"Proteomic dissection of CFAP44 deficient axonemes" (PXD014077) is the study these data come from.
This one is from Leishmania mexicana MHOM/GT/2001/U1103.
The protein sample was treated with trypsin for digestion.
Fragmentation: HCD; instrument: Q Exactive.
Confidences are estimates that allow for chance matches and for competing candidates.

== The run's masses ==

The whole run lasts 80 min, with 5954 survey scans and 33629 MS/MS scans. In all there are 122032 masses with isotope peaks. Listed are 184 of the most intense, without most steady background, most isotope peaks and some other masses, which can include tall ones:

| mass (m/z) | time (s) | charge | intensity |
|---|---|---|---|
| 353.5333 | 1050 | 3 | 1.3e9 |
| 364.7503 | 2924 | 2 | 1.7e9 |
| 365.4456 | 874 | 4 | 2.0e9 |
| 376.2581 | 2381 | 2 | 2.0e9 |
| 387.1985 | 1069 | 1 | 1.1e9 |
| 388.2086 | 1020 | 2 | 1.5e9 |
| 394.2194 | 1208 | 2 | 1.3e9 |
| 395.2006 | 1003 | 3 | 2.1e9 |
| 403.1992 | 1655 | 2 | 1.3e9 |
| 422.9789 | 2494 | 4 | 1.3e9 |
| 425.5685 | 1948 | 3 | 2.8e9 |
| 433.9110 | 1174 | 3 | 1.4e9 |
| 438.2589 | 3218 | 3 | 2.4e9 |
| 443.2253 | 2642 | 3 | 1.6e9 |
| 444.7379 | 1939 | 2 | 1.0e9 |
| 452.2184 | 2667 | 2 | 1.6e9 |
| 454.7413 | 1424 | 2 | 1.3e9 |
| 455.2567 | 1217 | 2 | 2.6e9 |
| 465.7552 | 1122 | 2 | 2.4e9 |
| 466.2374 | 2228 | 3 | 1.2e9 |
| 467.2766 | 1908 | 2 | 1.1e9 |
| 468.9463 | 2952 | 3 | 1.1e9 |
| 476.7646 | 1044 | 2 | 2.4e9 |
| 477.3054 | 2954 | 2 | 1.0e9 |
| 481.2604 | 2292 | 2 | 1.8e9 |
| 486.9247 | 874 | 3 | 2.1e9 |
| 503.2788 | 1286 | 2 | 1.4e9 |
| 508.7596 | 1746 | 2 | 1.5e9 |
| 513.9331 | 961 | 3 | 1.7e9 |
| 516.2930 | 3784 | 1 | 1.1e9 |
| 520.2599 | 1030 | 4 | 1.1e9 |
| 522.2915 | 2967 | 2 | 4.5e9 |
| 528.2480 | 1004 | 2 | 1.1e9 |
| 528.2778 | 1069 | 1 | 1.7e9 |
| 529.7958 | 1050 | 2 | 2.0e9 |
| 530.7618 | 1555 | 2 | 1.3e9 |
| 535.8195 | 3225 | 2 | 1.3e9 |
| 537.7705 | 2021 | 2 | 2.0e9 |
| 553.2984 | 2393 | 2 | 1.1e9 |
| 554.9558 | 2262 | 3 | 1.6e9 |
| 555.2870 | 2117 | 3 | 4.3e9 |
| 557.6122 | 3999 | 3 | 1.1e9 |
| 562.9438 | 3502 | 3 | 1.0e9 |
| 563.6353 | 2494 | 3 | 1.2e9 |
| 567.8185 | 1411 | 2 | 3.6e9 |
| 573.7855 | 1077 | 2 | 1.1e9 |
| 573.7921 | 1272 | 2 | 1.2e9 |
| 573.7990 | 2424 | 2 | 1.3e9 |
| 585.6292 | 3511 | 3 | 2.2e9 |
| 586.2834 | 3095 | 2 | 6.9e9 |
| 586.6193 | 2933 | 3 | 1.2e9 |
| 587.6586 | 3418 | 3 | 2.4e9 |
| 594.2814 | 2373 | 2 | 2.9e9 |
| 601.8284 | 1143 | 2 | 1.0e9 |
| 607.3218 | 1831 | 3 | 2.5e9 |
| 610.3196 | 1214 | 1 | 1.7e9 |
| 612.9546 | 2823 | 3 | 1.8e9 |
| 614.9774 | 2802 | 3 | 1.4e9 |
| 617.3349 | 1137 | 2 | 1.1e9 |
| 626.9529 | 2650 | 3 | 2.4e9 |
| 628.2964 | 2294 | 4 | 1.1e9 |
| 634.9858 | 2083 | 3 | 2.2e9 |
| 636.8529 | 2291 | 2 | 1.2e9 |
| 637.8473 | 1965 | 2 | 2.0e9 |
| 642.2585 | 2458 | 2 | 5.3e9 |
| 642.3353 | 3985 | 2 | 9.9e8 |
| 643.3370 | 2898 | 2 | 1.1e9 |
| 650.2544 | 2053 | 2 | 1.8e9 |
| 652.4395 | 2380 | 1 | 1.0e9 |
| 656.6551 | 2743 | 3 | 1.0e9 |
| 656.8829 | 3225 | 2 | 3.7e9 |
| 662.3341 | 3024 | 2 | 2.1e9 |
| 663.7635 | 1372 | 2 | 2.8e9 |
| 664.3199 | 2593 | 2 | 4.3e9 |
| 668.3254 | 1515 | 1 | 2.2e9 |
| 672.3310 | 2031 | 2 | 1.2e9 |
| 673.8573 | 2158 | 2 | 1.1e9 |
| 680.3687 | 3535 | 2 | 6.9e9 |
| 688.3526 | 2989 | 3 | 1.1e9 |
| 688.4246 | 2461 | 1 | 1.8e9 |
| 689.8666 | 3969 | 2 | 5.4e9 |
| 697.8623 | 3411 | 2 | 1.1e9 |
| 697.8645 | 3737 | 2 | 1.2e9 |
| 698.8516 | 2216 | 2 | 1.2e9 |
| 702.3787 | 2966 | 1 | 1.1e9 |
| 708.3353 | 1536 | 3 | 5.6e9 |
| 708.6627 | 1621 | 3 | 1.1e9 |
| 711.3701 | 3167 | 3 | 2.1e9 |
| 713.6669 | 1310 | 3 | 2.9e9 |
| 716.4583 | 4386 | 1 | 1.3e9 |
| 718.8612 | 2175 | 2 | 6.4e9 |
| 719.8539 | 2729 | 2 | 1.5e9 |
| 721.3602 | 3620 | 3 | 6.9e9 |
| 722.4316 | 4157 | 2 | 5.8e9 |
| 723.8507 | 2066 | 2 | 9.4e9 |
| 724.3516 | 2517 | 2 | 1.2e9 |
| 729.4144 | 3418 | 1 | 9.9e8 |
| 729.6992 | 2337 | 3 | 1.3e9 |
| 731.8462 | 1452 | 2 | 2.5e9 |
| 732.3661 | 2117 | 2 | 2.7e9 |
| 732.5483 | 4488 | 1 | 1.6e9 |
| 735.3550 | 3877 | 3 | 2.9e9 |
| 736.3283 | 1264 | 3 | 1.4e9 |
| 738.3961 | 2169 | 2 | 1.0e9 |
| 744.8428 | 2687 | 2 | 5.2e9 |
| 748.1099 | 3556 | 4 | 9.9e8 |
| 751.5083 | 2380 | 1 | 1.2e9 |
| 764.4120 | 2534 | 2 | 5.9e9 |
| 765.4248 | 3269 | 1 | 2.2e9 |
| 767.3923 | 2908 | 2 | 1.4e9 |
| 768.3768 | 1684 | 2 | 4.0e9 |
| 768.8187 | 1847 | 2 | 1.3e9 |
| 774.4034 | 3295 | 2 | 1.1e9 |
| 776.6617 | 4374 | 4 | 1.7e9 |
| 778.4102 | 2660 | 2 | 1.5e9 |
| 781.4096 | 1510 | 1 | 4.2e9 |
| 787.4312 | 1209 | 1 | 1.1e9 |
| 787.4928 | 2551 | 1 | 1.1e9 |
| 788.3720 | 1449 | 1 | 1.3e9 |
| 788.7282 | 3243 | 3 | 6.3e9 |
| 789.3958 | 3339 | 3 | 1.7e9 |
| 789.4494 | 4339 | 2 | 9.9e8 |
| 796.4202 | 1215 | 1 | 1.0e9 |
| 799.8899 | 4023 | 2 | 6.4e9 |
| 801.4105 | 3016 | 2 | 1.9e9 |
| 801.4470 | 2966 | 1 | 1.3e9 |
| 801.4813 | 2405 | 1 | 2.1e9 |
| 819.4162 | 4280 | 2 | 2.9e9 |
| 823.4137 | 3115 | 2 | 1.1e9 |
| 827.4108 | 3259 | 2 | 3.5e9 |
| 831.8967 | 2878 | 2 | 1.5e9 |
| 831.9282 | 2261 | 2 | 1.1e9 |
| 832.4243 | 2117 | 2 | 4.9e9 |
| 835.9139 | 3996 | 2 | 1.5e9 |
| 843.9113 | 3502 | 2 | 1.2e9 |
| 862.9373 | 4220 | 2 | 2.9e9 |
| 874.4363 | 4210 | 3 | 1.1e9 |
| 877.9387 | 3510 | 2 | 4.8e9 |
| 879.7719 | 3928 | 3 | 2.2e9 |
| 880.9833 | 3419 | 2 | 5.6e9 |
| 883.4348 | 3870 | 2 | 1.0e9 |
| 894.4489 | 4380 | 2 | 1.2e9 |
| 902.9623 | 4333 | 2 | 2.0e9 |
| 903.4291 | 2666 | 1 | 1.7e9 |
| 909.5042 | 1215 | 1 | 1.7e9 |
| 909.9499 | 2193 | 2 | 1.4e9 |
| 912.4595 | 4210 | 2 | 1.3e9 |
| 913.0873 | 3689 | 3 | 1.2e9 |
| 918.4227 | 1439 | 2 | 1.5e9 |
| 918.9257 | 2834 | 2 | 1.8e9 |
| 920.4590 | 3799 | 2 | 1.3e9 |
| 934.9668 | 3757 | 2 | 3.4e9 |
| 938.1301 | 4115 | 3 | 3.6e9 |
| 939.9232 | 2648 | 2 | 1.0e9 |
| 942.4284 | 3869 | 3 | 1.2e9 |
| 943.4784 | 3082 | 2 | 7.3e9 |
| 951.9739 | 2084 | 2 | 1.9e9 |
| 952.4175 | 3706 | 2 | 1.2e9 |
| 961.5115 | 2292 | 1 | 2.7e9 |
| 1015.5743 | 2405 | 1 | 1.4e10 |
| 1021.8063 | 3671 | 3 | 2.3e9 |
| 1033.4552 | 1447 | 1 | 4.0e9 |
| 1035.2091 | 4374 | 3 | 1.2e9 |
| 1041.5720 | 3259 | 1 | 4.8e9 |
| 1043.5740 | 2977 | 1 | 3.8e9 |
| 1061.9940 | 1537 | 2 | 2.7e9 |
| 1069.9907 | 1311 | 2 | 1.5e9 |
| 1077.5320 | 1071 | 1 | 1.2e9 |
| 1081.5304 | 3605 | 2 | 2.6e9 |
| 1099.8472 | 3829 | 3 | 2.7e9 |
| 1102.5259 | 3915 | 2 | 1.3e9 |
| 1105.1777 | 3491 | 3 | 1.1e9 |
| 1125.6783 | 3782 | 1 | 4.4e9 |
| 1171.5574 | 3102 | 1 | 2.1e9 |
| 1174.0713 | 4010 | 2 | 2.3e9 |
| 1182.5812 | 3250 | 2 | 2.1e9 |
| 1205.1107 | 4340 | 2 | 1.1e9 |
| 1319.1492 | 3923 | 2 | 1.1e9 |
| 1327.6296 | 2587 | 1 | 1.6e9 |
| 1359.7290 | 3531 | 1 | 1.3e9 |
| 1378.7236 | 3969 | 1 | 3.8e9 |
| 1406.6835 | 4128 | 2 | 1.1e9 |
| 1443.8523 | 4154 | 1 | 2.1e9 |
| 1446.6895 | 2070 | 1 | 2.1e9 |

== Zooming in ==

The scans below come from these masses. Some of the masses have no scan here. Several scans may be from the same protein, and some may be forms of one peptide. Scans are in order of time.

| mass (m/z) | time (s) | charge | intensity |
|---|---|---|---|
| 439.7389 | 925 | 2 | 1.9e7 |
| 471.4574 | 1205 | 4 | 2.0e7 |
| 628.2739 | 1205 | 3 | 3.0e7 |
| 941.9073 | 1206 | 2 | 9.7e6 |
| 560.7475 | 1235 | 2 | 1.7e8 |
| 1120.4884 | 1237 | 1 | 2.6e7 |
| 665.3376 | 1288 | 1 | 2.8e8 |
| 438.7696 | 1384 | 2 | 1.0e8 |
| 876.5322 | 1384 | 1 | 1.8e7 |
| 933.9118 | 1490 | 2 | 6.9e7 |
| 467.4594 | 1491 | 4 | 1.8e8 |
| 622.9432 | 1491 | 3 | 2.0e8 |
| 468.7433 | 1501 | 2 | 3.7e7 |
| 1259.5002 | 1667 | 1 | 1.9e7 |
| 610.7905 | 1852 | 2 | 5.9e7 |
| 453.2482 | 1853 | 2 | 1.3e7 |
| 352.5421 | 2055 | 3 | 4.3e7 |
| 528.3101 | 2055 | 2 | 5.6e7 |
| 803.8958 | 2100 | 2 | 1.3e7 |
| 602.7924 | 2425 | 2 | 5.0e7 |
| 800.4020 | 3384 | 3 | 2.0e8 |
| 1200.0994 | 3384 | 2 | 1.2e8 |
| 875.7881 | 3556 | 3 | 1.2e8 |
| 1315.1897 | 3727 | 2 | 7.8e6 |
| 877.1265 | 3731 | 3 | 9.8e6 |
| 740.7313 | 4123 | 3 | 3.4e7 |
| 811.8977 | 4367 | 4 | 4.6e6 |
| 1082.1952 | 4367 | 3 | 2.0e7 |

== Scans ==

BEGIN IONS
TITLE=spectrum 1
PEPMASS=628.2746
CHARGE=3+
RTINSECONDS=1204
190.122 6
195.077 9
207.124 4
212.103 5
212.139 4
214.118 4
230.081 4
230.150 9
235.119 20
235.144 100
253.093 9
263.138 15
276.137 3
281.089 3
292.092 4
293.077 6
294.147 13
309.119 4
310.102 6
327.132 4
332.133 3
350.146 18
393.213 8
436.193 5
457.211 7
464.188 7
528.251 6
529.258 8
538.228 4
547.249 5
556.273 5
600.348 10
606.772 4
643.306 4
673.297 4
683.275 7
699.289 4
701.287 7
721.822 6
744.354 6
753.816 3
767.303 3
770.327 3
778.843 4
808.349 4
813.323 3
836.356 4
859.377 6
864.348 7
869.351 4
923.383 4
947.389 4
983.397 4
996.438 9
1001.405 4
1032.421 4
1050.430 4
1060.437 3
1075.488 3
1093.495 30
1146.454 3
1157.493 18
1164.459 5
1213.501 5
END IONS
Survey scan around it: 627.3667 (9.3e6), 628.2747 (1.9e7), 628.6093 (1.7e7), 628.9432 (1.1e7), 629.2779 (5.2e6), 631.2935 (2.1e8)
Top candidate: YVNPDHPHDTSYYM[+15.9949]K [very high, 99%]
From: Mitochondrial phosphate transporter (LMXM_34_4430, E9B6X2)
Marked peaks: {"a2+": 235.144, "y9-CH4SO+": 1093.495, "internal PDH": 350.146, "y9+": 1157.493, "b2+": 263.138, "y2+": 294.147, "y8-CH4SO+": 996.438, "y2-CH4SO+": 230.150, "y3-CH4SO+": 393.213, "internal NPDH": 464.188, "y3+": 457.211, "internal PHDTSY": 701.287, "y6-CH4SO+": 744.354, "y7-CH4SO+": 859.377, "y12-CH4SO++": 721.822, "y4-CH4SO+": 556.273, "b9++": 538.228, "y7+": 923.383, "internal NPD": 327.132, "y5-CH4SO+": 643.306, "y6+": 808.349, "y12++": 753.816, "y2-H2O+": 276.137, "y8+": 1060.437}

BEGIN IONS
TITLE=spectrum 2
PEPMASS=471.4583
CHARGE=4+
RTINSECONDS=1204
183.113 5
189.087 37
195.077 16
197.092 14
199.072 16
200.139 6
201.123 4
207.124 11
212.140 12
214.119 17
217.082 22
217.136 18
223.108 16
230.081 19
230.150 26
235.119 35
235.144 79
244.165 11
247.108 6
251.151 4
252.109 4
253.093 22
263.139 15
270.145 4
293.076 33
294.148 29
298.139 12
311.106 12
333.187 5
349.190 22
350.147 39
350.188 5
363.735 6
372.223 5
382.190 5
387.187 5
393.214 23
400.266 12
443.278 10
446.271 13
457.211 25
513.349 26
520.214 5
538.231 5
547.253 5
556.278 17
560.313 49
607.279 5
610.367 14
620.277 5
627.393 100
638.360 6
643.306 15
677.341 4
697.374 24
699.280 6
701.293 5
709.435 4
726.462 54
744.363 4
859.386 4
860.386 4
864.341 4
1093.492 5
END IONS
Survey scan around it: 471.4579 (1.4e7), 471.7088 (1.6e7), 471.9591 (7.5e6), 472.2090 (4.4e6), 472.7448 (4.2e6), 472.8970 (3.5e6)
Same neutral mass as scan 1, at another charge and at about the same time. Shared peaks include scan 1's b2+, b9++, y2+ and y3+.
Top candidate: YVNPDHPHDTSYYM[+15.9949]K [high, 90%]
From: Mitochondrial phosphate transporter (LMXM_34_4430, E9B6X2)
Marked peaks: {"a2+": 235.144, "y2+": 294.148, "y2-CH4SO+": 230.150, "y3+": 457.211, "y3-CH4SO+": 393.214, "a3+": 349.190, "y4-CH4SO+": 556.278, "b2+": 263.139, "y5-CH4SO+": 643.306, "y4+": 620.277, "y9-CH4SO+": 1093.492, "b9++": 538.231, "y7-CH4SO+ isotope": 860.386, "y7-CH4SO+": 859.386}

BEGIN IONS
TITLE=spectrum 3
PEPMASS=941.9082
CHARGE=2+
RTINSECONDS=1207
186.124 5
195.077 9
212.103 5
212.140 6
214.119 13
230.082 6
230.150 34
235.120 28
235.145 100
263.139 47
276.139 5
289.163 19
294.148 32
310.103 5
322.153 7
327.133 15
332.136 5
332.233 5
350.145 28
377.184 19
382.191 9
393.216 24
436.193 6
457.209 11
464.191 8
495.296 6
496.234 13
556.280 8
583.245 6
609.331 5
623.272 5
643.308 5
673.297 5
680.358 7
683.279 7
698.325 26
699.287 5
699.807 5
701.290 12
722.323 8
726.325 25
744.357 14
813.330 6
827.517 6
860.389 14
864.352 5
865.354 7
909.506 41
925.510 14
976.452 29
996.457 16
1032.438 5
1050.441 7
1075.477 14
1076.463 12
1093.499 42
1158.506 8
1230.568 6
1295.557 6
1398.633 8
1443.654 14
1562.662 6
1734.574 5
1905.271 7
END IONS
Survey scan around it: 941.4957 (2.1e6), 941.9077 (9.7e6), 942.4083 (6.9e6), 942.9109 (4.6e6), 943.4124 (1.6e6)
The same neutral mass as scan 1, in a different charge state and at about the same time. The peaks in common include scan 1's b2+, y2+ and y3+.
Top candidate: YVNPDHPHDTSYYM[+15.9949]K [very high, 99%]
From: Mitochondrial phosphate transporter (LMXM_34_4430, E9B6X2)
Marked peaks: {"a2+": 235.145, "b2+": 263.139, "y9-CH4SO+": 1093.499, "y2-CH4SO+": 230.150, "y2+": 294.148, "a6+": 698.325, "b6+": 726.325, "y3-CH4SO+": 393.216, "b3+": 377.184, "internal NPD": 327.133, "y6-CH4SO+": 744.357, "b9+": 1075.477, "y14++": 860.389, "internal PHDTSY": 701.290, "y3+": 457.209, "b10-H2O+": 1158.506, "internal NPDH": 464.191, "y4-CH4SO+": 556.280, "y10-CH4SO+": 1230.568, "y2-H2O+": 276.139, "b11-H2O++": 623.272, "internal PDHPHD": 699.287, "y5-CH4SO+": 643.308}

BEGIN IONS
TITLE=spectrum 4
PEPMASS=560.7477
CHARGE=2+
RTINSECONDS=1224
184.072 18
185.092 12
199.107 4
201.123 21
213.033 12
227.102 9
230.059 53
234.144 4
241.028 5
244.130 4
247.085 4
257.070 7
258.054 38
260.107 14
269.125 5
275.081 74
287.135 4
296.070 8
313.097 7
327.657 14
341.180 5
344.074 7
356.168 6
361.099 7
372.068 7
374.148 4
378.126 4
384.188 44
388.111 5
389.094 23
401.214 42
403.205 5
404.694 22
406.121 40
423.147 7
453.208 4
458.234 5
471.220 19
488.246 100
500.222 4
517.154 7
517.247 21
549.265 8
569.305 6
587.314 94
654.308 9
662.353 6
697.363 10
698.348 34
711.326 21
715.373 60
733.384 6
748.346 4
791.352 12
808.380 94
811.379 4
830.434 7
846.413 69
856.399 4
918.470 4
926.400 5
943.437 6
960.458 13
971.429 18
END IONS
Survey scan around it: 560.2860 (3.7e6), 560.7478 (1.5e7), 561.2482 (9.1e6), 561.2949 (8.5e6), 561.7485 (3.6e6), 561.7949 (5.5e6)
Top candidate: C[+57.0215]NMQVSPER [very high, 99%]
From: Mitochondrial phosphate transporter (LMXM_34_4430, E9B6X2)
Marked peaks: {"y4+": 488.246, "y5+": 587.314, "b2+": 275.081, "y7+": 846.413, "y6+": 715.373, "y3-NH3+": 384.188, "y3+": 401.214, "b3+": 406.121, "b2-NH3+": 258.054, "y6-NH3+": 698.348, "b3-NH3+": 389.094, "y4-NH3+": 471.220, "internal MQ": 260.107, "y8+": 960.458, "internal SP": 185.092, "y6-H2O+": 697.363, "internal PE": 227.102, "b4-NH3+": 517.154, "b2-H2O+": 257.070, "y5-H2O+": 569.305, "y8-NH3+": 943.437, "b3-H2O+": 388.111, "internal NMQ": 374.148, "internal PE-CO": 199.107, "y2-NH3+": 287.135, "a2+": 247.085, "a3+": 378.126}

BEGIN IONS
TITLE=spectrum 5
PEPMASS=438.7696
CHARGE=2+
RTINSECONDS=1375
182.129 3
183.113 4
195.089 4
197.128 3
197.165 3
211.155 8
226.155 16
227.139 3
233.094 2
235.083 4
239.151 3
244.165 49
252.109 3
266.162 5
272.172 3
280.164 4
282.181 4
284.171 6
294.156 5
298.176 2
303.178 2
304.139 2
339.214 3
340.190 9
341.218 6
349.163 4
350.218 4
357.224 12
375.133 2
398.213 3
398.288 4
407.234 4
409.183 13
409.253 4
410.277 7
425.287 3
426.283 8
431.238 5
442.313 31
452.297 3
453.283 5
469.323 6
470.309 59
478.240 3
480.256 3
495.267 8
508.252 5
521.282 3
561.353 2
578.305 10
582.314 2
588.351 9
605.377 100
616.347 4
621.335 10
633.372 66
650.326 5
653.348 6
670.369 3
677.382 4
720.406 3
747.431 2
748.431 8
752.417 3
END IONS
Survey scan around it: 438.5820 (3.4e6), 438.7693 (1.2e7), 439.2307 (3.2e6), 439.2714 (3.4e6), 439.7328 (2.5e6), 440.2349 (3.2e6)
Top candidate: RVTLYPK [high, 90%]
From: Histone H3 variant (LMXM_19_0630, E9AS15)
Marked peaks: {"a5+": 605.377, "b5+": 633.372, "b4+": 470.309, "y2+": 244.165, "a4+": 442.313, "y2-H2O+": 226.155, "b3+": 357.224, "b4-NH3+": 453.283, "b5-NH3+": 616.347, "b2-NH3+": 239.151, "b4-H2O+": 452.297, "b3-H2O+": 339.214, "y2-NH3+": 227.139}

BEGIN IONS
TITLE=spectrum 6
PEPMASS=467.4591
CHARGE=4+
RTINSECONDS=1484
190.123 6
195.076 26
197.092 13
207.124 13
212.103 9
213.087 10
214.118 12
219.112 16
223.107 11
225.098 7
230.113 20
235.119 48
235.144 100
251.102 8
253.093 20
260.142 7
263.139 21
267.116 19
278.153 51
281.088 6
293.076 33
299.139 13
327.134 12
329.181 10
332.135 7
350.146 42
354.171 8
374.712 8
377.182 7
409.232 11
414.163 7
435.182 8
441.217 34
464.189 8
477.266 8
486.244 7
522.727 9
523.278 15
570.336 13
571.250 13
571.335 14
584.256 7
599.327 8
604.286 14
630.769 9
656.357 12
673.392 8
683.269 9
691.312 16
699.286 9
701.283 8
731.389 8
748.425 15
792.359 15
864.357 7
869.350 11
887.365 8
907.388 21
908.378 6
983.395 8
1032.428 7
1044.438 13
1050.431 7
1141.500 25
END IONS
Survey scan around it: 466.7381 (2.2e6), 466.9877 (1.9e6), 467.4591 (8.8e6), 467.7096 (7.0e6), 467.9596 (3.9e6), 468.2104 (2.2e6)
Compared with scan 3, this peptide measures about 15.99 Da lighter. Recurring here: scan 3's b2+ and b3+. Moved by the same mass: scan 3's y2+ to 278.153, y3+ to 441.217.
Top candidate: YVNPDHPHDTSYYMK [very high, 99%]
From: Mitochondrial phosphate transporter (LMXM_34_4430, E9B6X2)
Marked peaks: {"a2+": 235.144, "y2+": 278.153, "internal PDH": 350.146, "y3+": 441.217, "y9+": 1141.500, "y7+": 907.388, "b2+": 263.139, "y5+": 691.312, "y6+": 792.359, "y4+": 604.286, "y9++": 571.250, "y8+": 1044.438, "y8++": 522.727, "internal PDHPHD": 699.286, "internal NPDH": 464.189, "y2-H2O+": 260.142, "internal SYY": 414.163, "b3+": 377.182, "internal PDHPH": 584.256}

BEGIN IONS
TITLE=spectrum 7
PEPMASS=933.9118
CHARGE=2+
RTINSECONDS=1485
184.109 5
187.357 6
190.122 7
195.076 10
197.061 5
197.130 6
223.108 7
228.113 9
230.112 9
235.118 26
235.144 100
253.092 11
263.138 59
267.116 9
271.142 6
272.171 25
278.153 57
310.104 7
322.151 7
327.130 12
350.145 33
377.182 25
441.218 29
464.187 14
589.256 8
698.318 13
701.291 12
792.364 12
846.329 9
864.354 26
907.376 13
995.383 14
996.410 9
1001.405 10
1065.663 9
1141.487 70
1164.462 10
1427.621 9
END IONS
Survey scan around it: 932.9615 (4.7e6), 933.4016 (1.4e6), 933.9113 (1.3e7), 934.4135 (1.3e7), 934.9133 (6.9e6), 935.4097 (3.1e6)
The same neutral mass as scan 6, at another charge and at about the same time. Shared peaks include that scan's b2+, b3+, y2+, y3+, y6+, y7+ and y9+.
Top candidate: YVNPDHPHDTSYYMK [very high, 99%]
From: Mitochondrial phosphate transporter (LMXM_34_4430, E9B6X2)
Marked peaks: {"a2+": 235.144, "y9+": 1141.487, "b2+": 263.138, "y2+": 278.153, "internal PDH": 350.145, "y3+": 441.218, "internal HP": 235.118, "b3+": 377.182, "internal NPDH": 464.187, "y7+": 907.376, "internal PHDTSY": 701.291, "y6+": 792.364, "internal NPD": 327.130, "internal DH": 253.092, "b5+": 589.256}

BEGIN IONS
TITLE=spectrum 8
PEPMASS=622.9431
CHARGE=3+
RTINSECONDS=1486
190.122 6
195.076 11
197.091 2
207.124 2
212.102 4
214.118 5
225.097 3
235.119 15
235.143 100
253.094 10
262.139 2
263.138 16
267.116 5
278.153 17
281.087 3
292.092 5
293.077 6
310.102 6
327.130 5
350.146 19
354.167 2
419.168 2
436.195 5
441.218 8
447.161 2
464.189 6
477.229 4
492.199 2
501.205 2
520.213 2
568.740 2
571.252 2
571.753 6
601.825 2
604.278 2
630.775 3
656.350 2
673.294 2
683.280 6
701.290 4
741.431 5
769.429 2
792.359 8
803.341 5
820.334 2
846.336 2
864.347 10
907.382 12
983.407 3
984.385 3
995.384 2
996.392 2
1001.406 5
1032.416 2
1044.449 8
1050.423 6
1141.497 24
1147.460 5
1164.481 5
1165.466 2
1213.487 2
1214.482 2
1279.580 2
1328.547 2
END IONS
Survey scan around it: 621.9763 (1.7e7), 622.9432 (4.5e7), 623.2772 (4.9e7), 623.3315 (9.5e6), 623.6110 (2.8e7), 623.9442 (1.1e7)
Same neutral mass as scan 6, at another charge and at about the same time. Shared peaks include that scan's y2+, y3+, y4+, y6+, y7+, y8+, y9+ and y9++.
Top candidate: YVNPDHPHDTSYYMK [very high, 99%]
From: Mitochondrial phosphate transporter (LMXM_34_4430, E9B6X2)
Marked peaks: {"a2+": 235.143, "y9+": 1141.497, "internal PDH": 350.146, "y2+": 278.153, "b2+": 263.138, "internal HP": 235.119, "y7+": 907.382, "internal DH": 253.094, "y8+": 1044.449, "y3+": 441.218, "y6+": 792.359, "internal NPDH": 464.189, "internal VN": 214.118, "internal NPD": 327.130, "internal NP": 212.102, "internal PHDTSY": 701.290, "internal DH-CO": 225.097, "y10-H2O++": 630.775, "internal HP-CO": 207.124, "y9++": 571.252, "y4+": 604.278, "y5-H2O+": 673.294}

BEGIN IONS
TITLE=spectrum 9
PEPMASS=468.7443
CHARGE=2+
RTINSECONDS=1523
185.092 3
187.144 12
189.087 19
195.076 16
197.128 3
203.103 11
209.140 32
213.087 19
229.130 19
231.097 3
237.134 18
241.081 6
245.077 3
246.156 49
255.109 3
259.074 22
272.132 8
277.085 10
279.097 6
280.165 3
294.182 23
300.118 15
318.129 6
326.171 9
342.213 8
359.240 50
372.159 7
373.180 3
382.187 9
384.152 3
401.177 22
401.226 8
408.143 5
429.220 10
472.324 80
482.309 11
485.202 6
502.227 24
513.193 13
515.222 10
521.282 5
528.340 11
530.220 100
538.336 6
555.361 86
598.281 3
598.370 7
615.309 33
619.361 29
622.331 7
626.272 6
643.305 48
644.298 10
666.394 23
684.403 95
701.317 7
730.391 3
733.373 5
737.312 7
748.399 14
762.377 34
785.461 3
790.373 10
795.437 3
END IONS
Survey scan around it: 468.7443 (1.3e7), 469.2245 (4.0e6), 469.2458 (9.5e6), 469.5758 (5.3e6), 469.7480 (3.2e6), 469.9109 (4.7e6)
Top candidate: STEM[+15.9949]LIAR [very high, 99%]
From: Histone H3 variant (LMXM_19_0630, E9AS15)
Marked peaks: {"y6-CH4SO+": 684.403, "y5-CH4SO+": 555.361, "y4+": 472.324, "y3+": 359.240, "y2+": 246.156, "b7+": 762.377, "y5+": 619.361, "y2-NH3+": 229.130, "b2+": 189.087, "b3-H2O+": 300.118, "y6+": 748.399, "y3-NH3+": 342.213, "b3+": 318.129, "y6-H2O+": 730.391}

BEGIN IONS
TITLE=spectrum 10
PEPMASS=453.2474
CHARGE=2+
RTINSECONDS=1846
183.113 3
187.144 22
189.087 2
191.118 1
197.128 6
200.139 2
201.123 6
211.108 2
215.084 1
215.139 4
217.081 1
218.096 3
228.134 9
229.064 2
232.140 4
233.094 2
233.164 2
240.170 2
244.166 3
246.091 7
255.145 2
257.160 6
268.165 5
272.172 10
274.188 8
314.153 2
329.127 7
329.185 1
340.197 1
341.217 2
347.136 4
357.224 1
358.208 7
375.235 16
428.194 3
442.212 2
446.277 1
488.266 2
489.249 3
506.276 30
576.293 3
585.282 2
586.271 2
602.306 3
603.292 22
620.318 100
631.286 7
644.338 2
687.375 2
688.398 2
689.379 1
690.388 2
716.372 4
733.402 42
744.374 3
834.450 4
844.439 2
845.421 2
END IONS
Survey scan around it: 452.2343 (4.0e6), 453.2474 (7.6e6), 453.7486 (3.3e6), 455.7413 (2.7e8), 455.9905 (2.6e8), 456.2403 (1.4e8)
Top candidate: FAQIVDGR [low, 55%]
From: Glycosyltransferase (GlcNAc) (LMXM_17_1020, E9AR74), if the peptide is right
Marked peaks: {"y2+": 232.140, "y6+": 687.375, "a2+": 191.118}

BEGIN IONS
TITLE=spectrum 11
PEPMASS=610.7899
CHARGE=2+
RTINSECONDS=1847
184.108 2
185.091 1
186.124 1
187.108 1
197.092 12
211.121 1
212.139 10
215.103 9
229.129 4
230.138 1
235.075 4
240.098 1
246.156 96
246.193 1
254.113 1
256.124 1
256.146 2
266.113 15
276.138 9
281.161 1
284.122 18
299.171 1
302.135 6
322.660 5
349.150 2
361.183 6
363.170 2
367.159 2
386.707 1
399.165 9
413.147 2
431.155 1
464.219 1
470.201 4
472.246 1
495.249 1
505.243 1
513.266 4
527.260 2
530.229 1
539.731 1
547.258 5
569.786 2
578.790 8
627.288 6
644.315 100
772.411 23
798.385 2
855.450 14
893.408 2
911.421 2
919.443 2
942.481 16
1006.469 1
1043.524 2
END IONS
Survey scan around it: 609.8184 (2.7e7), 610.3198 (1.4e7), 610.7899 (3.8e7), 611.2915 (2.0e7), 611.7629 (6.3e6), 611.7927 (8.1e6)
Top candidate: [+42.0106]-ATSM[+15.9949]KPWDAR [very high, 99%]
From: Mitochondrial phosphate transporter (LMXM_34_4430, E9B6X2)
Marked peaks: {"y5+": 644.315, "y2+": 246.156, "y6+": 772.411, "b3-H2O+": 284.122, "y8-CH4SO+": 942.481, "y7-CH4SO+": 855.450, "b2-H2O+": 197.092, "internal M[+15.9949]K": 276.138, "b2+": 215.103, "internal PWD": 399.165, "prec-CH4SO++": 578.790, "b3+": 302.135, "y3+": 361.183, "y5-NH3+": 627.288, "y4+": 547.258, "y5++": 322.660, "y2-NH3+": 229.129, "b5-CH4SO+": 513.266, "internal SM[+15.9949]": 235.075, "internal PWDA": 470.201, "b8-CH4SO+": 911.421, "internal KPWD": 527.260, "y7+": 919.443, "y9-CH4SO+": 1043.524, "internal SM[+15.9949]K": 363.170, "y4-NH3+": 530.229, "y8+": 1006.469, "internal TSM[+15.9949]K": 464.219, "b4-H2O+": 431.155, "y6++": 386.707, "a2+": 187.108}

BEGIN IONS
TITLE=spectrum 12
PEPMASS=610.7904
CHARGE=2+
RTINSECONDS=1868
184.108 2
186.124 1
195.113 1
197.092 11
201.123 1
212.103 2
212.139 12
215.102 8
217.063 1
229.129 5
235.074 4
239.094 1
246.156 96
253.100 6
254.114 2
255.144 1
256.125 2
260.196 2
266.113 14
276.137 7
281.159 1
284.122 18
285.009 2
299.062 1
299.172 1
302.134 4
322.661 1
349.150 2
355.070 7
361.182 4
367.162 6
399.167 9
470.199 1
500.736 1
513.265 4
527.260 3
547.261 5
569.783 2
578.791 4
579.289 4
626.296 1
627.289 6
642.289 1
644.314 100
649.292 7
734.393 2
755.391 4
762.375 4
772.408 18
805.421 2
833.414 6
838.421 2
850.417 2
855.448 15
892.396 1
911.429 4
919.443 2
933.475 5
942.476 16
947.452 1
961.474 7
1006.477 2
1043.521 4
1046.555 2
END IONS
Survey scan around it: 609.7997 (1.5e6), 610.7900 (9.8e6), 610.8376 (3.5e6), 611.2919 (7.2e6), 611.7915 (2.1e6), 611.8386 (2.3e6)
Same precursor as scan 11 and at about the same time. The peaks in common include scan 11's y2+, y3+, y4+, y5+, y5++, y6+, y7+ and y8+.
Top candidate: [+42.0106]-ATSM[+15.9949]KPWDAR [very high, 99%]
From: Mitochondrial phosphate transporter (LMXM_34_4430, E9B6X2)
Marked peaks: {"y5+": 644.314, "y2+": 246.156, "y6+": 772.408, "b3-H2O+": 284.122, "y8-CH4SO+": 942.476, "y7-CH4SO+": 855.448, "b2-H2O+": 197.092, "internal PWD": 399.167, "b2+": 215.102, "internal M[+15.9949]K": 276.137, "y5-NH3+": 627.289, "y4+": 547.261, "y2-NH3+": 229.129, "b3+": 302.134, "b8-CH4SO+": 911.429, "internal SM[+15.9949]": 235.074, "y3+": 361.182, "y9-CH4SO+": 1043.521, "prec-CH4SO++ isotope": 579.289, "b5-CH4SO+": 513.265, "prec-CH4SO++": 578.791, "internal KPWD": 527.260, "y8+": 1006.477, "y7+": 919.443, "y5++": 322.661, "internal SM[+15.9949]-H2O": 217.063, "internal PWDA": 470.199}

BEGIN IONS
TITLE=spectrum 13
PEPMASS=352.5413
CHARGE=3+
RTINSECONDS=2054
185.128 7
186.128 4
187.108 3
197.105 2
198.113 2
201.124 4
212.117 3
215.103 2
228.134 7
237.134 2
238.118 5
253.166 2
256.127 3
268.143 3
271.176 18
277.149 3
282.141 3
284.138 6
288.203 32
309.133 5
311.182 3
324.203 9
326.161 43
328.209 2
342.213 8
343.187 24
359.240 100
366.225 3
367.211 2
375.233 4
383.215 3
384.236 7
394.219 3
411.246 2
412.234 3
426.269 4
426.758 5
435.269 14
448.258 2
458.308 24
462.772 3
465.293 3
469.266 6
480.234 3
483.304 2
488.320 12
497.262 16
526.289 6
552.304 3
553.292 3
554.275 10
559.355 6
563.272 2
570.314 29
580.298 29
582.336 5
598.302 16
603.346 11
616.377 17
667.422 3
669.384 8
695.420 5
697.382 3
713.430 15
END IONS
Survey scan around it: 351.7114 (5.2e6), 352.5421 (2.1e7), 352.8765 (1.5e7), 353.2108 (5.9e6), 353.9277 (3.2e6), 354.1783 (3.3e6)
Top candidate: WRPGTVALR [very high, 99%]
From: Histone H3 variant (LMXM_19_0630, E9AS15)
Marked peaks: {"y3+": 359.240, "b2-NH3+": 326.161, "y2+": 288.203, "b5-H2O+": 580.298, "y4+": 458.308, "b2+": 343.187, "y2-NH3+": 271.176, "y6+": 616.377, "b4+": 497.262, "y7+": 713.430, "y8++": 435.269, "y3-NH3+": 342.213, "a6+": 669.384, "internal AL": 185.128, "y5+": 559.355, "a4+": 469.266, "internal PGT-H2O": 238.118, "y7-H2O+": 695.420, "y8-NH3++": 426.758, "internal TV": 201.124, "internal RPG": 311.182, "internal PGT": 256.127, "b4-NH3+": 480.234, "b6+": 697.382}

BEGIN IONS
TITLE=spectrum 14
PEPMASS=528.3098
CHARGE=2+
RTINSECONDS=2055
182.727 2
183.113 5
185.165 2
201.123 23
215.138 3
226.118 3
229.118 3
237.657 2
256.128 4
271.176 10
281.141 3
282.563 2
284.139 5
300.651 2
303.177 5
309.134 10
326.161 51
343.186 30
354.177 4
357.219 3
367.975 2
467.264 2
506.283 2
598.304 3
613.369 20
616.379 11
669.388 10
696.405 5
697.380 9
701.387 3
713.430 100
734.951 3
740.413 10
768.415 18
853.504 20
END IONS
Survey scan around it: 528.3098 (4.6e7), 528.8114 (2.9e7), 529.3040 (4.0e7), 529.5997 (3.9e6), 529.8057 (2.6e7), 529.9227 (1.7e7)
The same neutral mass as scan 13, in a different charge state and at about the same time. The peaks in common include that scan's b2+, b6+, y6+ and y7+.
Top candidate: WRPGTVALR [very high, 99%]
From: Histone H3 variant (LMXM_19_0630, E9AS15)
Marked peaks: {"y7+": 713.430, "b2-NH3+": 326.161, "b2+": 343.186, "internal TV": 201.123, "b7+": 768.415, "y6+": 616.379, "y2-NH3+": 271.176, "b6+": 697.380, "y7-NH3+": 696.405, "internal TV-H2O": 183.113, "internal PGT": 256.128, "y7++": 357.219, "b5+": 598.304}

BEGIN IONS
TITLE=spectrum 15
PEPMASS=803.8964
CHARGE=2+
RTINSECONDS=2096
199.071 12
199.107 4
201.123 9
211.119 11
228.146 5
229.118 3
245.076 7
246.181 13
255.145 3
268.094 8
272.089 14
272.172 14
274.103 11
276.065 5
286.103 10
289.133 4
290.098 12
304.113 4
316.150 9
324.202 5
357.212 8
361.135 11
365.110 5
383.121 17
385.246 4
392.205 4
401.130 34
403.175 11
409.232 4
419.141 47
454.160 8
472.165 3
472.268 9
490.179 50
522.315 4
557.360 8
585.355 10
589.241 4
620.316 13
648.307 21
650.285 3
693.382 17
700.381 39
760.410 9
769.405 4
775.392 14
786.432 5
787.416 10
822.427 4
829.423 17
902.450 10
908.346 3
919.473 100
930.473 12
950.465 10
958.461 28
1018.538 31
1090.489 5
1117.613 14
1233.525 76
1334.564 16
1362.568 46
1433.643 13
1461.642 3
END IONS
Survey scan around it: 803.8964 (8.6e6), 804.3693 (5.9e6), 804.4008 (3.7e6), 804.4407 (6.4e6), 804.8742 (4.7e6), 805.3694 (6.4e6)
Top candidate: [+42.0106]-SSSDAVVPEGNLHPR [very high, 99%]
From: Uncharacterized protein (LMXM_36_4340, E9ATL8)
Marked peaks: {"y8+": 919.473, "b5+": 490.179, "b4+": 419.141, "b4-H2O+": 401.130, "y9+": 1018.538, "internal PEGNLH": 648.307, "y6+": 693.382, "y2+": 272.172, "internal SSD-H2O": 272.089, "y10+": 1117.613, "b2-H2O+": 199.071, "internal SSD": 290.098, "internal SDA": 274.103, "internal SSDA": 361.135, "y8-NH3+": 902.450, "b3-H2O+": 286.103, "y7+": 822.427, "y3+": 409.232, "y3-NH3+": 392.205, "b6+": 589.241, "y4+": 522.315, "b3+": 304.113, "y2-NH3+": 255.145, "b5-H2O+": 472.165}
Likely interfering peptide: ARLMLDEEC[+57.0215]DEVK, 2+, precursor 804.37. Ions: b2+ 228.146, y2+ 246.181, b4+ 472.268, b5+ 585.355, y5+ 650.285, b6+ 700.381, b7+ 829.423, b8+ 958.461, b10+ 1233.525, b11+ 1362.568, b12+ 1461.642

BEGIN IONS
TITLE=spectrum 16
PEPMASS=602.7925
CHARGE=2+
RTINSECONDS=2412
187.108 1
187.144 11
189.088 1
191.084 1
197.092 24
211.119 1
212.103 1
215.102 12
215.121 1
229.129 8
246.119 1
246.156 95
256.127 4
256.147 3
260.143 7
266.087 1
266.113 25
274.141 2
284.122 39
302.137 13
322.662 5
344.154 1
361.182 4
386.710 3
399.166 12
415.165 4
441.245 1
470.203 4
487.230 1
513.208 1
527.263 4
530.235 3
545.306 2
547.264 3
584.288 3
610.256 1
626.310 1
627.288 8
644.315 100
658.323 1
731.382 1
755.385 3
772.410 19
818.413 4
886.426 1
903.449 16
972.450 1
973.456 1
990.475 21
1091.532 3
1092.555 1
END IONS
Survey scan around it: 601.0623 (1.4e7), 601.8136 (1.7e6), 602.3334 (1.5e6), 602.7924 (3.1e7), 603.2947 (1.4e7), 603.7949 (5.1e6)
Compared with scan 11, the neutral mass is about 15.99 Da lighter. Shared peaks include scan 11's b3+, y2+, y3+, y4+, y5+, y5++, y6+ and y6++. Shifted by that mass: that scan's y7+ to 903.449, y8+ to 990.475.
Top candidate: [+42.0106]-ATSMKPWDAR [very high, 99%]
From: Mitochondrial phosphate transporter (LMXM_34_4430, E9B6X2)
Marked peaks: {"y5+": 644.315, "y2+": 246.156, "b3-H2O+": 284.122, "b2-H2O+": 197.092, "y8+": 990.475, "y6+": 772.410, "y7+": 903.449, "b3+": 302.137, "b2+": 215.102, "internal PWD": 399.166, "y2-NH3+": 229.129, "y5-NH3+": 627.288, "internal MK": 260.143, "y5++": 322.662, "internal KPWD": 527.263, "b4-H2O+": 415.165, "internal PWDA": 470.203, "y3+": 361.182, "y6-NH3+": 755.385, "y4-NH3+": 530.235, "y9+": 1091.532, "y6++": 386.710, "y4+": 547.264, "a3+": 274.141, "a2+": 187.108, "internal TS": 189.088, "y8-NH3+": 973.456, "y8-NH3++": 487.230, "y3-NH3+": 344.154, "y5-H2O+": 626.310, "b6+": 658.323, "y7-NH3+": 886.426}

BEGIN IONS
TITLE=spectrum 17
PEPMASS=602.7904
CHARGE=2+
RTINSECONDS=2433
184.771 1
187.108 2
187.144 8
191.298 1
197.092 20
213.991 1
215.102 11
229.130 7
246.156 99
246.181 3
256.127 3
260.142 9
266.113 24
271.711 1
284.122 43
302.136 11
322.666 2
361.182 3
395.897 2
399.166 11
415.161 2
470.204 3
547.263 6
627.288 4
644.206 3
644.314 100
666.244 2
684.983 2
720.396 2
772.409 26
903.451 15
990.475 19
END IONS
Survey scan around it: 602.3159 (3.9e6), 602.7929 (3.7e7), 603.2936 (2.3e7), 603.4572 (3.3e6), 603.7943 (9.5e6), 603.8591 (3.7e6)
The same precursor as scan 16 and at about the same time. Shared peaks include that scan's b3+, y2+, y3+, y4+, y5+, y6+, y7+ and y8+.
Top candidate: [+42.0106]-ATSMKPWDAR [very high, 99%]
From: Mitochondrial phosphate transporter (LMXM_34_4430, E9B6X2)
Marked peaks: {"y5+": 644.314, "y2+": 246.156, "b3-H2O+": 284.122, "y6+": 772.409, "b2-H2O+": 197.092, "y8+": 990.475, "y7+": 903.451, "b3+": 302.136, "b2+": 215.102, "internal PWD": 399.166, "internal MK": 260.142, "y2-NH3+": 229.130, "y4+": 547.263, "y5-NH3+": 627.288, "y3+": 361.182, "internal PWDA": 470.204, "b4-H2O+": 415.161, "a2+": 187.108}

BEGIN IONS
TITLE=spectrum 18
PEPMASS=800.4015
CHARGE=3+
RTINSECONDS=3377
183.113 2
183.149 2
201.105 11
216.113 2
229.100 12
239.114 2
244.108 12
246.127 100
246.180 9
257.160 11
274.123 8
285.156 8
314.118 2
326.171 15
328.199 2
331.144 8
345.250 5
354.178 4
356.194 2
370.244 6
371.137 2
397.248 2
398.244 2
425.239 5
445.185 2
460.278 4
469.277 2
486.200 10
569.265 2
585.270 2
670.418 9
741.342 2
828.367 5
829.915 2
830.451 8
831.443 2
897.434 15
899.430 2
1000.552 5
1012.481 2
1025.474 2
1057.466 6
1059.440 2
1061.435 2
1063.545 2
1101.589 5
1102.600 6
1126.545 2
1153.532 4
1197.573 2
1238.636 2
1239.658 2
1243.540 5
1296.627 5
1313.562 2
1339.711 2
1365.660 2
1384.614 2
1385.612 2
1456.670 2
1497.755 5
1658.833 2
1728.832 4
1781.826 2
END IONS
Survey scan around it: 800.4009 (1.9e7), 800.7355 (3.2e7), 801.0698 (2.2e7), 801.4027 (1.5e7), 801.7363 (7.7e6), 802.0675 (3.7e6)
Top candidate: C[+57.0215]IGGGILAC[+57.0215]GTTHTAVC[+57.0215]PLDVVK [very high, 99%]
From: Mitochondrial phosphate transporter (LMXM_34_4430, E9B6X2)
Marked peaks: {"a2+": 246.127, "internal PLD": 326.171, "internal C[+57.0215]PLD": 486.200, "y6+": 670.418, "y2+": 246.180, "b2+": 274.123, "internal IGGG": 285.156, "y7+": 830.451, "b3+": 331.144, "y10+ isotope": 1102.600, "internal PLDV": 425.239, "y3+": 345.250, "y10+": 1101.589, "y9+": 1000.552, "y14+": 1497.755, "y4+": 460.278, "y16+": 1728.832, "y11+": 1238.636, "b5+": 445.185, "y12+": 1339.711, "internal TH": 239.114, "y21++": 1063.545}

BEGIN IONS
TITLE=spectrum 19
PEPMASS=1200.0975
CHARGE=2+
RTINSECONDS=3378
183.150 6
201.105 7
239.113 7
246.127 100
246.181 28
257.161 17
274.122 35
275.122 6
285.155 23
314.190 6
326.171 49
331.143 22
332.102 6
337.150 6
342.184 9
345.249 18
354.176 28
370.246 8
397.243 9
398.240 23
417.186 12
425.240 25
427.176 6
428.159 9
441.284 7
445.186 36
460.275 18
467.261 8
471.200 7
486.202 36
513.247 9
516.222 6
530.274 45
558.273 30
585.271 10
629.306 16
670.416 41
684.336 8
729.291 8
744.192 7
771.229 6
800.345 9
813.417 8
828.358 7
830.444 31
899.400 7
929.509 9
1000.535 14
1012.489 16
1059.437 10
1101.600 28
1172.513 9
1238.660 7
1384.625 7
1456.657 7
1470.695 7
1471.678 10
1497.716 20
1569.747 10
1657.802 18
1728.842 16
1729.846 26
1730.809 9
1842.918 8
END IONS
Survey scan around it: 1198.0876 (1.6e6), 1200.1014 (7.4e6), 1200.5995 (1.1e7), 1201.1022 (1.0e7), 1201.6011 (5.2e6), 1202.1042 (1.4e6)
The same neutral mass as scan 18, at another charge and at about the same time. Recurring here: scan 18's y3+, y4+, y6+, y7+, y9+, y10+, y11+ and y16+.
Top candidate: C[+57.0215]IGGGILAC[+57.0215]GTTHTAVC[+57.0215]PLDVVK [very high, 99%]
From: Mitochondrial phosphate transporter (LMXM_34_4430, E9B6X2)
Marked peaks: {"a2+": 246.127, "internal PLD": 326.171, "a6+": 530.274, "y6+": 670.416, "internal C[+57.0215]PLD": 486.202, "b5+": 445.186, "b2+": 274.122, "y7+": 830.444, "b6+": 558.273, "y10+": 1101.600, "y2+": 246.181, "y16+ isotope": 1729.846, "internal PLDV": 425.240, "internal IGGG": 285.155, "b3+": 331.143, "y15+": 1657.802, "y3+": 345.249, "y4+": 460.275, "y16+": 1728.842, "y9+": 1000.535, "b16+": 1569.747, "y8+": 929.509, "y7-NH3+": 813.417, "internal TH": 239.113, "b15+": 1470.695, "y11+": 1238.660, "b5-H2O+": 427.176}

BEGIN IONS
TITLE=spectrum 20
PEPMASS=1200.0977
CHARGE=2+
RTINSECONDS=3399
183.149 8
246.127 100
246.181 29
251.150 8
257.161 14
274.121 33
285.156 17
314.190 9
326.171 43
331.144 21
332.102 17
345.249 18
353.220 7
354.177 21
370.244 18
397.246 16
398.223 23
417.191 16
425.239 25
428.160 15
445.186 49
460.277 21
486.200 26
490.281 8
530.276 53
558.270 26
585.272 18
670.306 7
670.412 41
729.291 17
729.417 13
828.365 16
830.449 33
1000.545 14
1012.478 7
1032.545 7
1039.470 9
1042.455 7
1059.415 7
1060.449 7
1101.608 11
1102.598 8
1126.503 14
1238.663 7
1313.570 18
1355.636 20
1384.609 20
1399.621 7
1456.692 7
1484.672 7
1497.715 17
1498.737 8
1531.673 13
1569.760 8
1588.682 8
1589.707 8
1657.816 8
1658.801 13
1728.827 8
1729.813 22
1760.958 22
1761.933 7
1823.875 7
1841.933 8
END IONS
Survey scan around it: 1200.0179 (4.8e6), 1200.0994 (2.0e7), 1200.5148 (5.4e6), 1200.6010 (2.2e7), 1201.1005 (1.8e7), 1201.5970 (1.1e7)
Same precursor as scan 19 and at about the same time. Shared peaks include that scan's y4+, y6+, y7+, y9+, y10+, y11+, y15+ and y16+.
Top candidate: C[+57.0215]IGGGILAC[+57.0215]GTTHTAVC[+57.0215]PLDVVK [very high, 99%]
From: Mitochondrial phosphate transporter (LMXM_34_4430, E9B6X2)
Marked peaks: {"a2+": 246.127, "a6+": 530.276, "b5+": 445.186, "internal PLD": 326.171, "y6+": 670.412, "b2+": 274.121, "y7+": 830.449, "y2+": 246.181, "internal C[+57.0215]PLD": 486.200, "b6+": 558.270, "internal PLDV": 425.239, "b17+": 1729.813, "b3+": 331.144, "y4+": 460.277, "y3+": 345.249, "internal IGGG": 285.156, "a5+": 417.191, "y9+": 1000.545, "y10+": 1101.608, "y17+": 1841.933, "y15+": 1657.816, "b16+": 1569.760, "y16+": 1728.827, "b14+": 1399.621, "y11+": 1238.663}

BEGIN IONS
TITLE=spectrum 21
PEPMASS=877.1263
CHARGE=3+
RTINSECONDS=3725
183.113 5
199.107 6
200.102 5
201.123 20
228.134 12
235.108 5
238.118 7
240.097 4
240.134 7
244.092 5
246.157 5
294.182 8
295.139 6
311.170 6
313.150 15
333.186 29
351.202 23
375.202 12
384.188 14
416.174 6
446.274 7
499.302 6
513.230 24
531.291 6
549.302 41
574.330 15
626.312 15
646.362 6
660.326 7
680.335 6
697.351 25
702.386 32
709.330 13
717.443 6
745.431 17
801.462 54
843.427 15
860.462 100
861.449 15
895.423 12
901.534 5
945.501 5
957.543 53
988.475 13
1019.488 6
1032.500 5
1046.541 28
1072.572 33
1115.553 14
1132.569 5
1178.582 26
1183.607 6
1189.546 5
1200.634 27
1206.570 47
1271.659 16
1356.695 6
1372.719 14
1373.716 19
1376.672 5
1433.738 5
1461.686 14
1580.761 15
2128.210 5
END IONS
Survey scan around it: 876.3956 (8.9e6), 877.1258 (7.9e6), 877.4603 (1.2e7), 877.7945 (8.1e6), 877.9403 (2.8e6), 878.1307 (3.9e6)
Top candidate: AVPTNAELAYAGVTAQDGVVQQLSAR [high, 90%]
From: Uncharacterized protein (LMXM_36_4340, E9ATL8)
Marked peaks: {"y7+": 801.462, "y9+": 957.543, "y10+": 1072.572, "y6+": 702.386, "y3+": 333.186, "y11+": 1200.634, "internal PTNAE": 513.230, "b4-H2O+": 351.202, "y13+ isotope": 1373.716, "y12+": 1271.659, "y5+": 574.330, "internal PTN": 313.150, "internal PTNAEL": 626.312, "y13+": 1372.719, "internal PTNA": 384.188, "internal AGV": 228.134, "y4+": 446.274, "y11-NH3+": 1183.607, "internal PTN-H2O": 295.139, "internal TNAE": 416.174, "y2+": 246.157}
Likely interfering peptide: RTIQFVDWC[+57.0215]PTGFK, 2+, precursor 877.94. Ions: y2+ 294.182, y5+ 549.302, b5+ 646.362, y6+ 709.330, b6+ 745.431, b7+ 860.462, b8+ 1046.541, b9+ 1206.570, b12+ 1461.686

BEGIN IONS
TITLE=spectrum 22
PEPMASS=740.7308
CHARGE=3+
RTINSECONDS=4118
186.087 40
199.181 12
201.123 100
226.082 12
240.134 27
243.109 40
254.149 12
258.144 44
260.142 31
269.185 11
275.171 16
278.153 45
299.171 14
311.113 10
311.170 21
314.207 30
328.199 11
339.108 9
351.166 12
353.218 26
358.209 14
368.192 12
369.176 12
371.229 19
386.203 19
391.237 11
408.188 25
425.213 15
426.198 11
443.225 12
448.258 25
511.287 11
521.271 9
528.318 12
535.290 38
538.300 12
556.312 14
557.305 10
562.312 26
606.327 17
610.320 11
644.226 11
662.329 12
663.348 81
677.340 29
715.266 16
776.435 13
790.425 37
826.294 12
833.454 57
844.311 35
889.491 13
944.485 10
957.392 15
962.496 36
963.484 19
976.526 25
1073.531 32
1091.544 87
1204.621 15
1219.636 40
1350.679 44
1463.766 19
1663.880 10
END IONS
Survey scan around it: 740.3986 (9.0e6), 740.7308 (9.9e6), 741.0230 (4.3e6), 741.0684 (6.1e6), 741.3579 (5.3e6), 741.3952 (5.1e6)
Top candidate: SLGQGISLIMKEEGIGASGLMK with an M+1 precursor [very high, 99%]
From: Mitochondrial phosphate transporter (LMXM_34_4430, E9B6X2)
Marked peaks: {"b2+": 201.123, "y11+": 1091.544, "y7+": 663.348, "y9+": 833.454, "y2+": 278.153, "y13+": 1350.679, "b3+": 258.144, "internal GQG": 243.109, "internal GQ": 186.087, "y12+": 1219.636, "y5+": 535.290, "y10+": 962.496, "y11-H2O+": 1073.531, "y2-H2O+": 260.142, "internal ISL": 314.207, "b3-H2O+": 240.134, "y4+": 448.258, "b4+": 386.203, "y14+": 1463.766, "internal GISL": 371.229, "y6+": 606.327, "b5-H2O+": 425.213, "a4+": 358.209, "b6+": 556.312, "internal LGQ": 299.171, "y8+": 776.435, "b4-NH3+": 369.176, "a6+": 528.318, "b5+": 443.225, "b4-H2O+": 368.192, "b6-H2O+": 538.300, "y3+": 391.237, "b5-NH3+": 426.198, "y12++": 610.320, "y10-H2O+": 944.485, "y16+": 1663.880}

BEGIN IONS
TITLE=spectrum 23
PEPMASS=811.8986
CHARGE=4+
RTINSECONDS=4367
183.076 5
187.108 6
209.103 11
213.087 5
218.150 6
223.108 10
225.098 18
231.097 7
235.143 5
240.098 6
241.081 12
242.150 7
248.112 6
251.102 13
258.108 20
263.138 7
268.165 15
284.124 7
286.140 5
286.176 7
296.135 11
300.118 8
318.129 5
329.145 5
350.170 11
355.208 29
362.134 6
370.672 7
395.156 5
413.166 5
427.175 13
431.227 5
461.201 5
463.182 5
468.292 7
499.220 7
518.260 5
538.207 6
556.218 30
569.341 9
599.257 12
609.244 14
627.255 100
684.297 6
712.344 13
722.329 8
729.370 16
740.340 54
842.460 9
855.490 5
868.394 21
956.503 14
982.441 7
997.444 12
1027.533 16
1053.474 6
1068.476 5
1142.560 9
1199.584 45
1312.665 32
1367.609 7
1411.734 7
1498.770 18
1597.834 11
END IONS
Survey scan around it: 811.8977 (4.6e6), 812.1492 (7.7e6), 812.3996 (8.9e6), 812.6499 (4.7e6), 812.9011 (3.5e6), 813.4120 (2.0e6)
Top candidate: HSAMEAIQEATESYVVSVLGDANLC[+57.0215]TIHAK [very high, 99%]
From: Histone H3 variant (LMXM_19_0630, E9AS15)
Marked peaks: {"b6+": 627.255, "b7+": 740.340, "y11+": 1199.584, "y12+": 1312.665, "b5+": 556.218, "y3+": 355.208, "b8+": 868.394, "internal QE": 258.108, "y14+": 1498.770, "b2+": 225.098, "y9+": 1027.533, "y6+": 729.370, "internal VVS-H2O": 268.165, "b6-H2O+": 609.244, "y8+": 956.503, "internal SY": 251.102, "y6-NH3+": 712.344, "b4+": 427.175, "a6+": 599.257, "b9+": 997.444, "internal HA": 209.103, "y15+": 1597.834, "internal SYV": 350.170, "b3+": 296.135, "internal SY-CO": 223.108, "y7+": 842.460, "y5+": 569.341, "y10+": 1142.560, "internal TES-H2O": 300.118, "b7-H2O+": 722.329, "internal IQ": 242.150, "b9++": 499.220, "internal TE": 231.097, "y4+": 468.292, "internal VVS": 286.176, "y13+": 1411.734, "internal YV": 263.138, "b7++": 370.672, "internal VS": 187.108, "y2+": 218.150, "internal QE-H2O": 240.098, "b5-H2O+": 538.207, "b13-H2O++": 684.297, "internal YV-CO": 235.143, "b10+": 1068.476, "internal LGD": 286.140, "internal TES": 318.129, "internal QEA": 329.145, "internal TE-H2O": 213.087}

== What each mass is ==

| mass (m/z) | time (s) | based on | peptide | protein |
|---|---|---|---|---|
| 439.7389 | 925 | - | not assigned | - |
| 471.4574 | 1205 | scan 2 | YVNPDHPHDTSYYM[+15.9949]K | Mitochondrial phosphate transporter (E9B6X2) |
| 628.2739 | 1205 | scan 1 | YVNPDHPHDTSYYM[+15.9949]K | Mitochondrial phosphate transporter (E9B6X2) |
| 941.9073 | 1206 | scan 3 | YVNPDHPHDTSYYM[+15.9949]K | Mitochondrial phosphate transporter (E9B6X2) |
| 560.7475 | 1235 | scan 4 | C[+57.0215]NMQVSPER | Mitochondrial phosphate transporter (E9B6X2) |
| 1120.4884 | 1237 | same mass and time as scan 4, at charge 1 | C[+57.0215]NMQVSPER | Mitochondrial phosphate transporter (E9B6X2) |
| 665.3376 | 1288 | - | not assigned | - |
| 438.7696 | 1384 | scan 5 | RVTLYPK | Histone H3 variant (E9AS15) |
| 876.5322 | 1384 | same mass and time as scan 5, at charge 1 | RVTLYPK | Histone H3 variant (E9AS15) |
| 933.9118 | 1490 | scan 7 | YVNPDHPHDTSYYMK | Mitochondrial phosphate transporter (E9B6X2) |
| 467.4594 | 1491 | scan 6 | YVNPDHPHDTSYYMK | Mitochondrial phosphate transporter (E9B6X2) |
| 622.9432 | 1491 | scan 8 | YVNPDHPHDTSYYMK | Mitochondrial phosphate transporter (E9B6X2) |
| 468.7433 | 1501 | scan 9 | STEM[+15.9949]LIAR | Histone H3 variant (E9AS15) |
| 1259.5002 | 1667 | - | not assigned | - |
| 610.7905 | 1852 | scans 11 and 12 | [+42.0106]-ATSM[+15.9949]KPWDAR | Mitochondrial phosphate transporter (E9B6X2) |
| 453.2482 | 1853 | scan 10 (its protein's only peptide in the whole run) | FAQIVDGR (uncertain) | Glycosyltransferase (GlcNAc) (E9AR74), if the peptide is right (rests on one peptide) |
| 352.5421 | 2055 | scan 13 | WRPGTVALR | Histone H3 variant (E9AS15) |
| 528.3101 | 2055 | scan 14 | WRPGTVALR | Histone H3 variant (E9AS15) |
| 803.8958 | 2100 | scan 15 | [+42.0106]-SSSDAVVPEGNLHPR | Uncharacterized protein (E9ATL8) |
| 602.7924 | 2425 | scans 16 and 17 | [+42.0106]-ATSMKPWDAR | Mitochondrial phosphate transporter (E9B6X2) |
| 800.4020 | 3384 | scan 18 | C[+57.0215]IGGGILAC[+57.0215]GTTHTAVC[+57.0215]PLDVVK | Mitochondrial phosphate transporter (E9B6X2) |
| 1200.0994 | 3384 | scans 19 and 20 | C[+57.0215]IGGGILAC[+57.0215]GTTHTAVC[+57.0215]PLDVVK | Mitochondrial phosphate transporter (E9B6X2) |
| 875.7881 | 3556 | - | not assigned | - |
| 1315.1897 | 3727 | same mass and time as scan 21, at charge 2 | AVPTNAELAYAGVTAQDGVVQQLSAR | Uncharacterized protein (E9ATL8) |
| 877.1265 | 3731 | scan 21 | AVPTNAELAYAGVTAQDGVVQQLSAR | Uncharacterized protein (E9ATL8) |
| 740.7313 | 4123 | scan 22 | SLGQGISLIMKEEGIGASGLMK with an M+1 precursor | Mitochondrial phosphate transporter (E9B6X2) |
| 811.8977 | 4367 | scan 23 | HSAMEAIQEATESYVVSVLGDANLC[+57.0215]TIHAK | Histone H3 variant (E9AS15) |
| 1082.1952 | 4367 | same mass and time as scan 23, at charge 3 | HSAMEAIQEATESYVVSVLGDANLC[+57.0215]TIHAK | Histone H3 variant (E9AS15) |

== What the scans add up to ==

- Scans 1, 2, 3, 4, 6, 7, 8, 11, 12, 16, 17, 18, 19, 20 and 22: 5 peptides of Mitochondrial phosphate transporter (LMXM_34_4430, E9B6X2). These scans cover residues 2-58 and 61-82 of its 317 residues.
- Scans 5, 9, 13, 14 and 23: 4 peptides of Histone H3 variant (LMXM_19_0630, E9AS15). These scans cover residues 51-59, 67-74 and 96-132 of its 145 residues.
- Scans 15 and 21: 2 peptides of Uncharacterized protein (LMXM_36_4340, E9ATL8). These scans cover residues 2-16 and 40-65 of its 525 residues.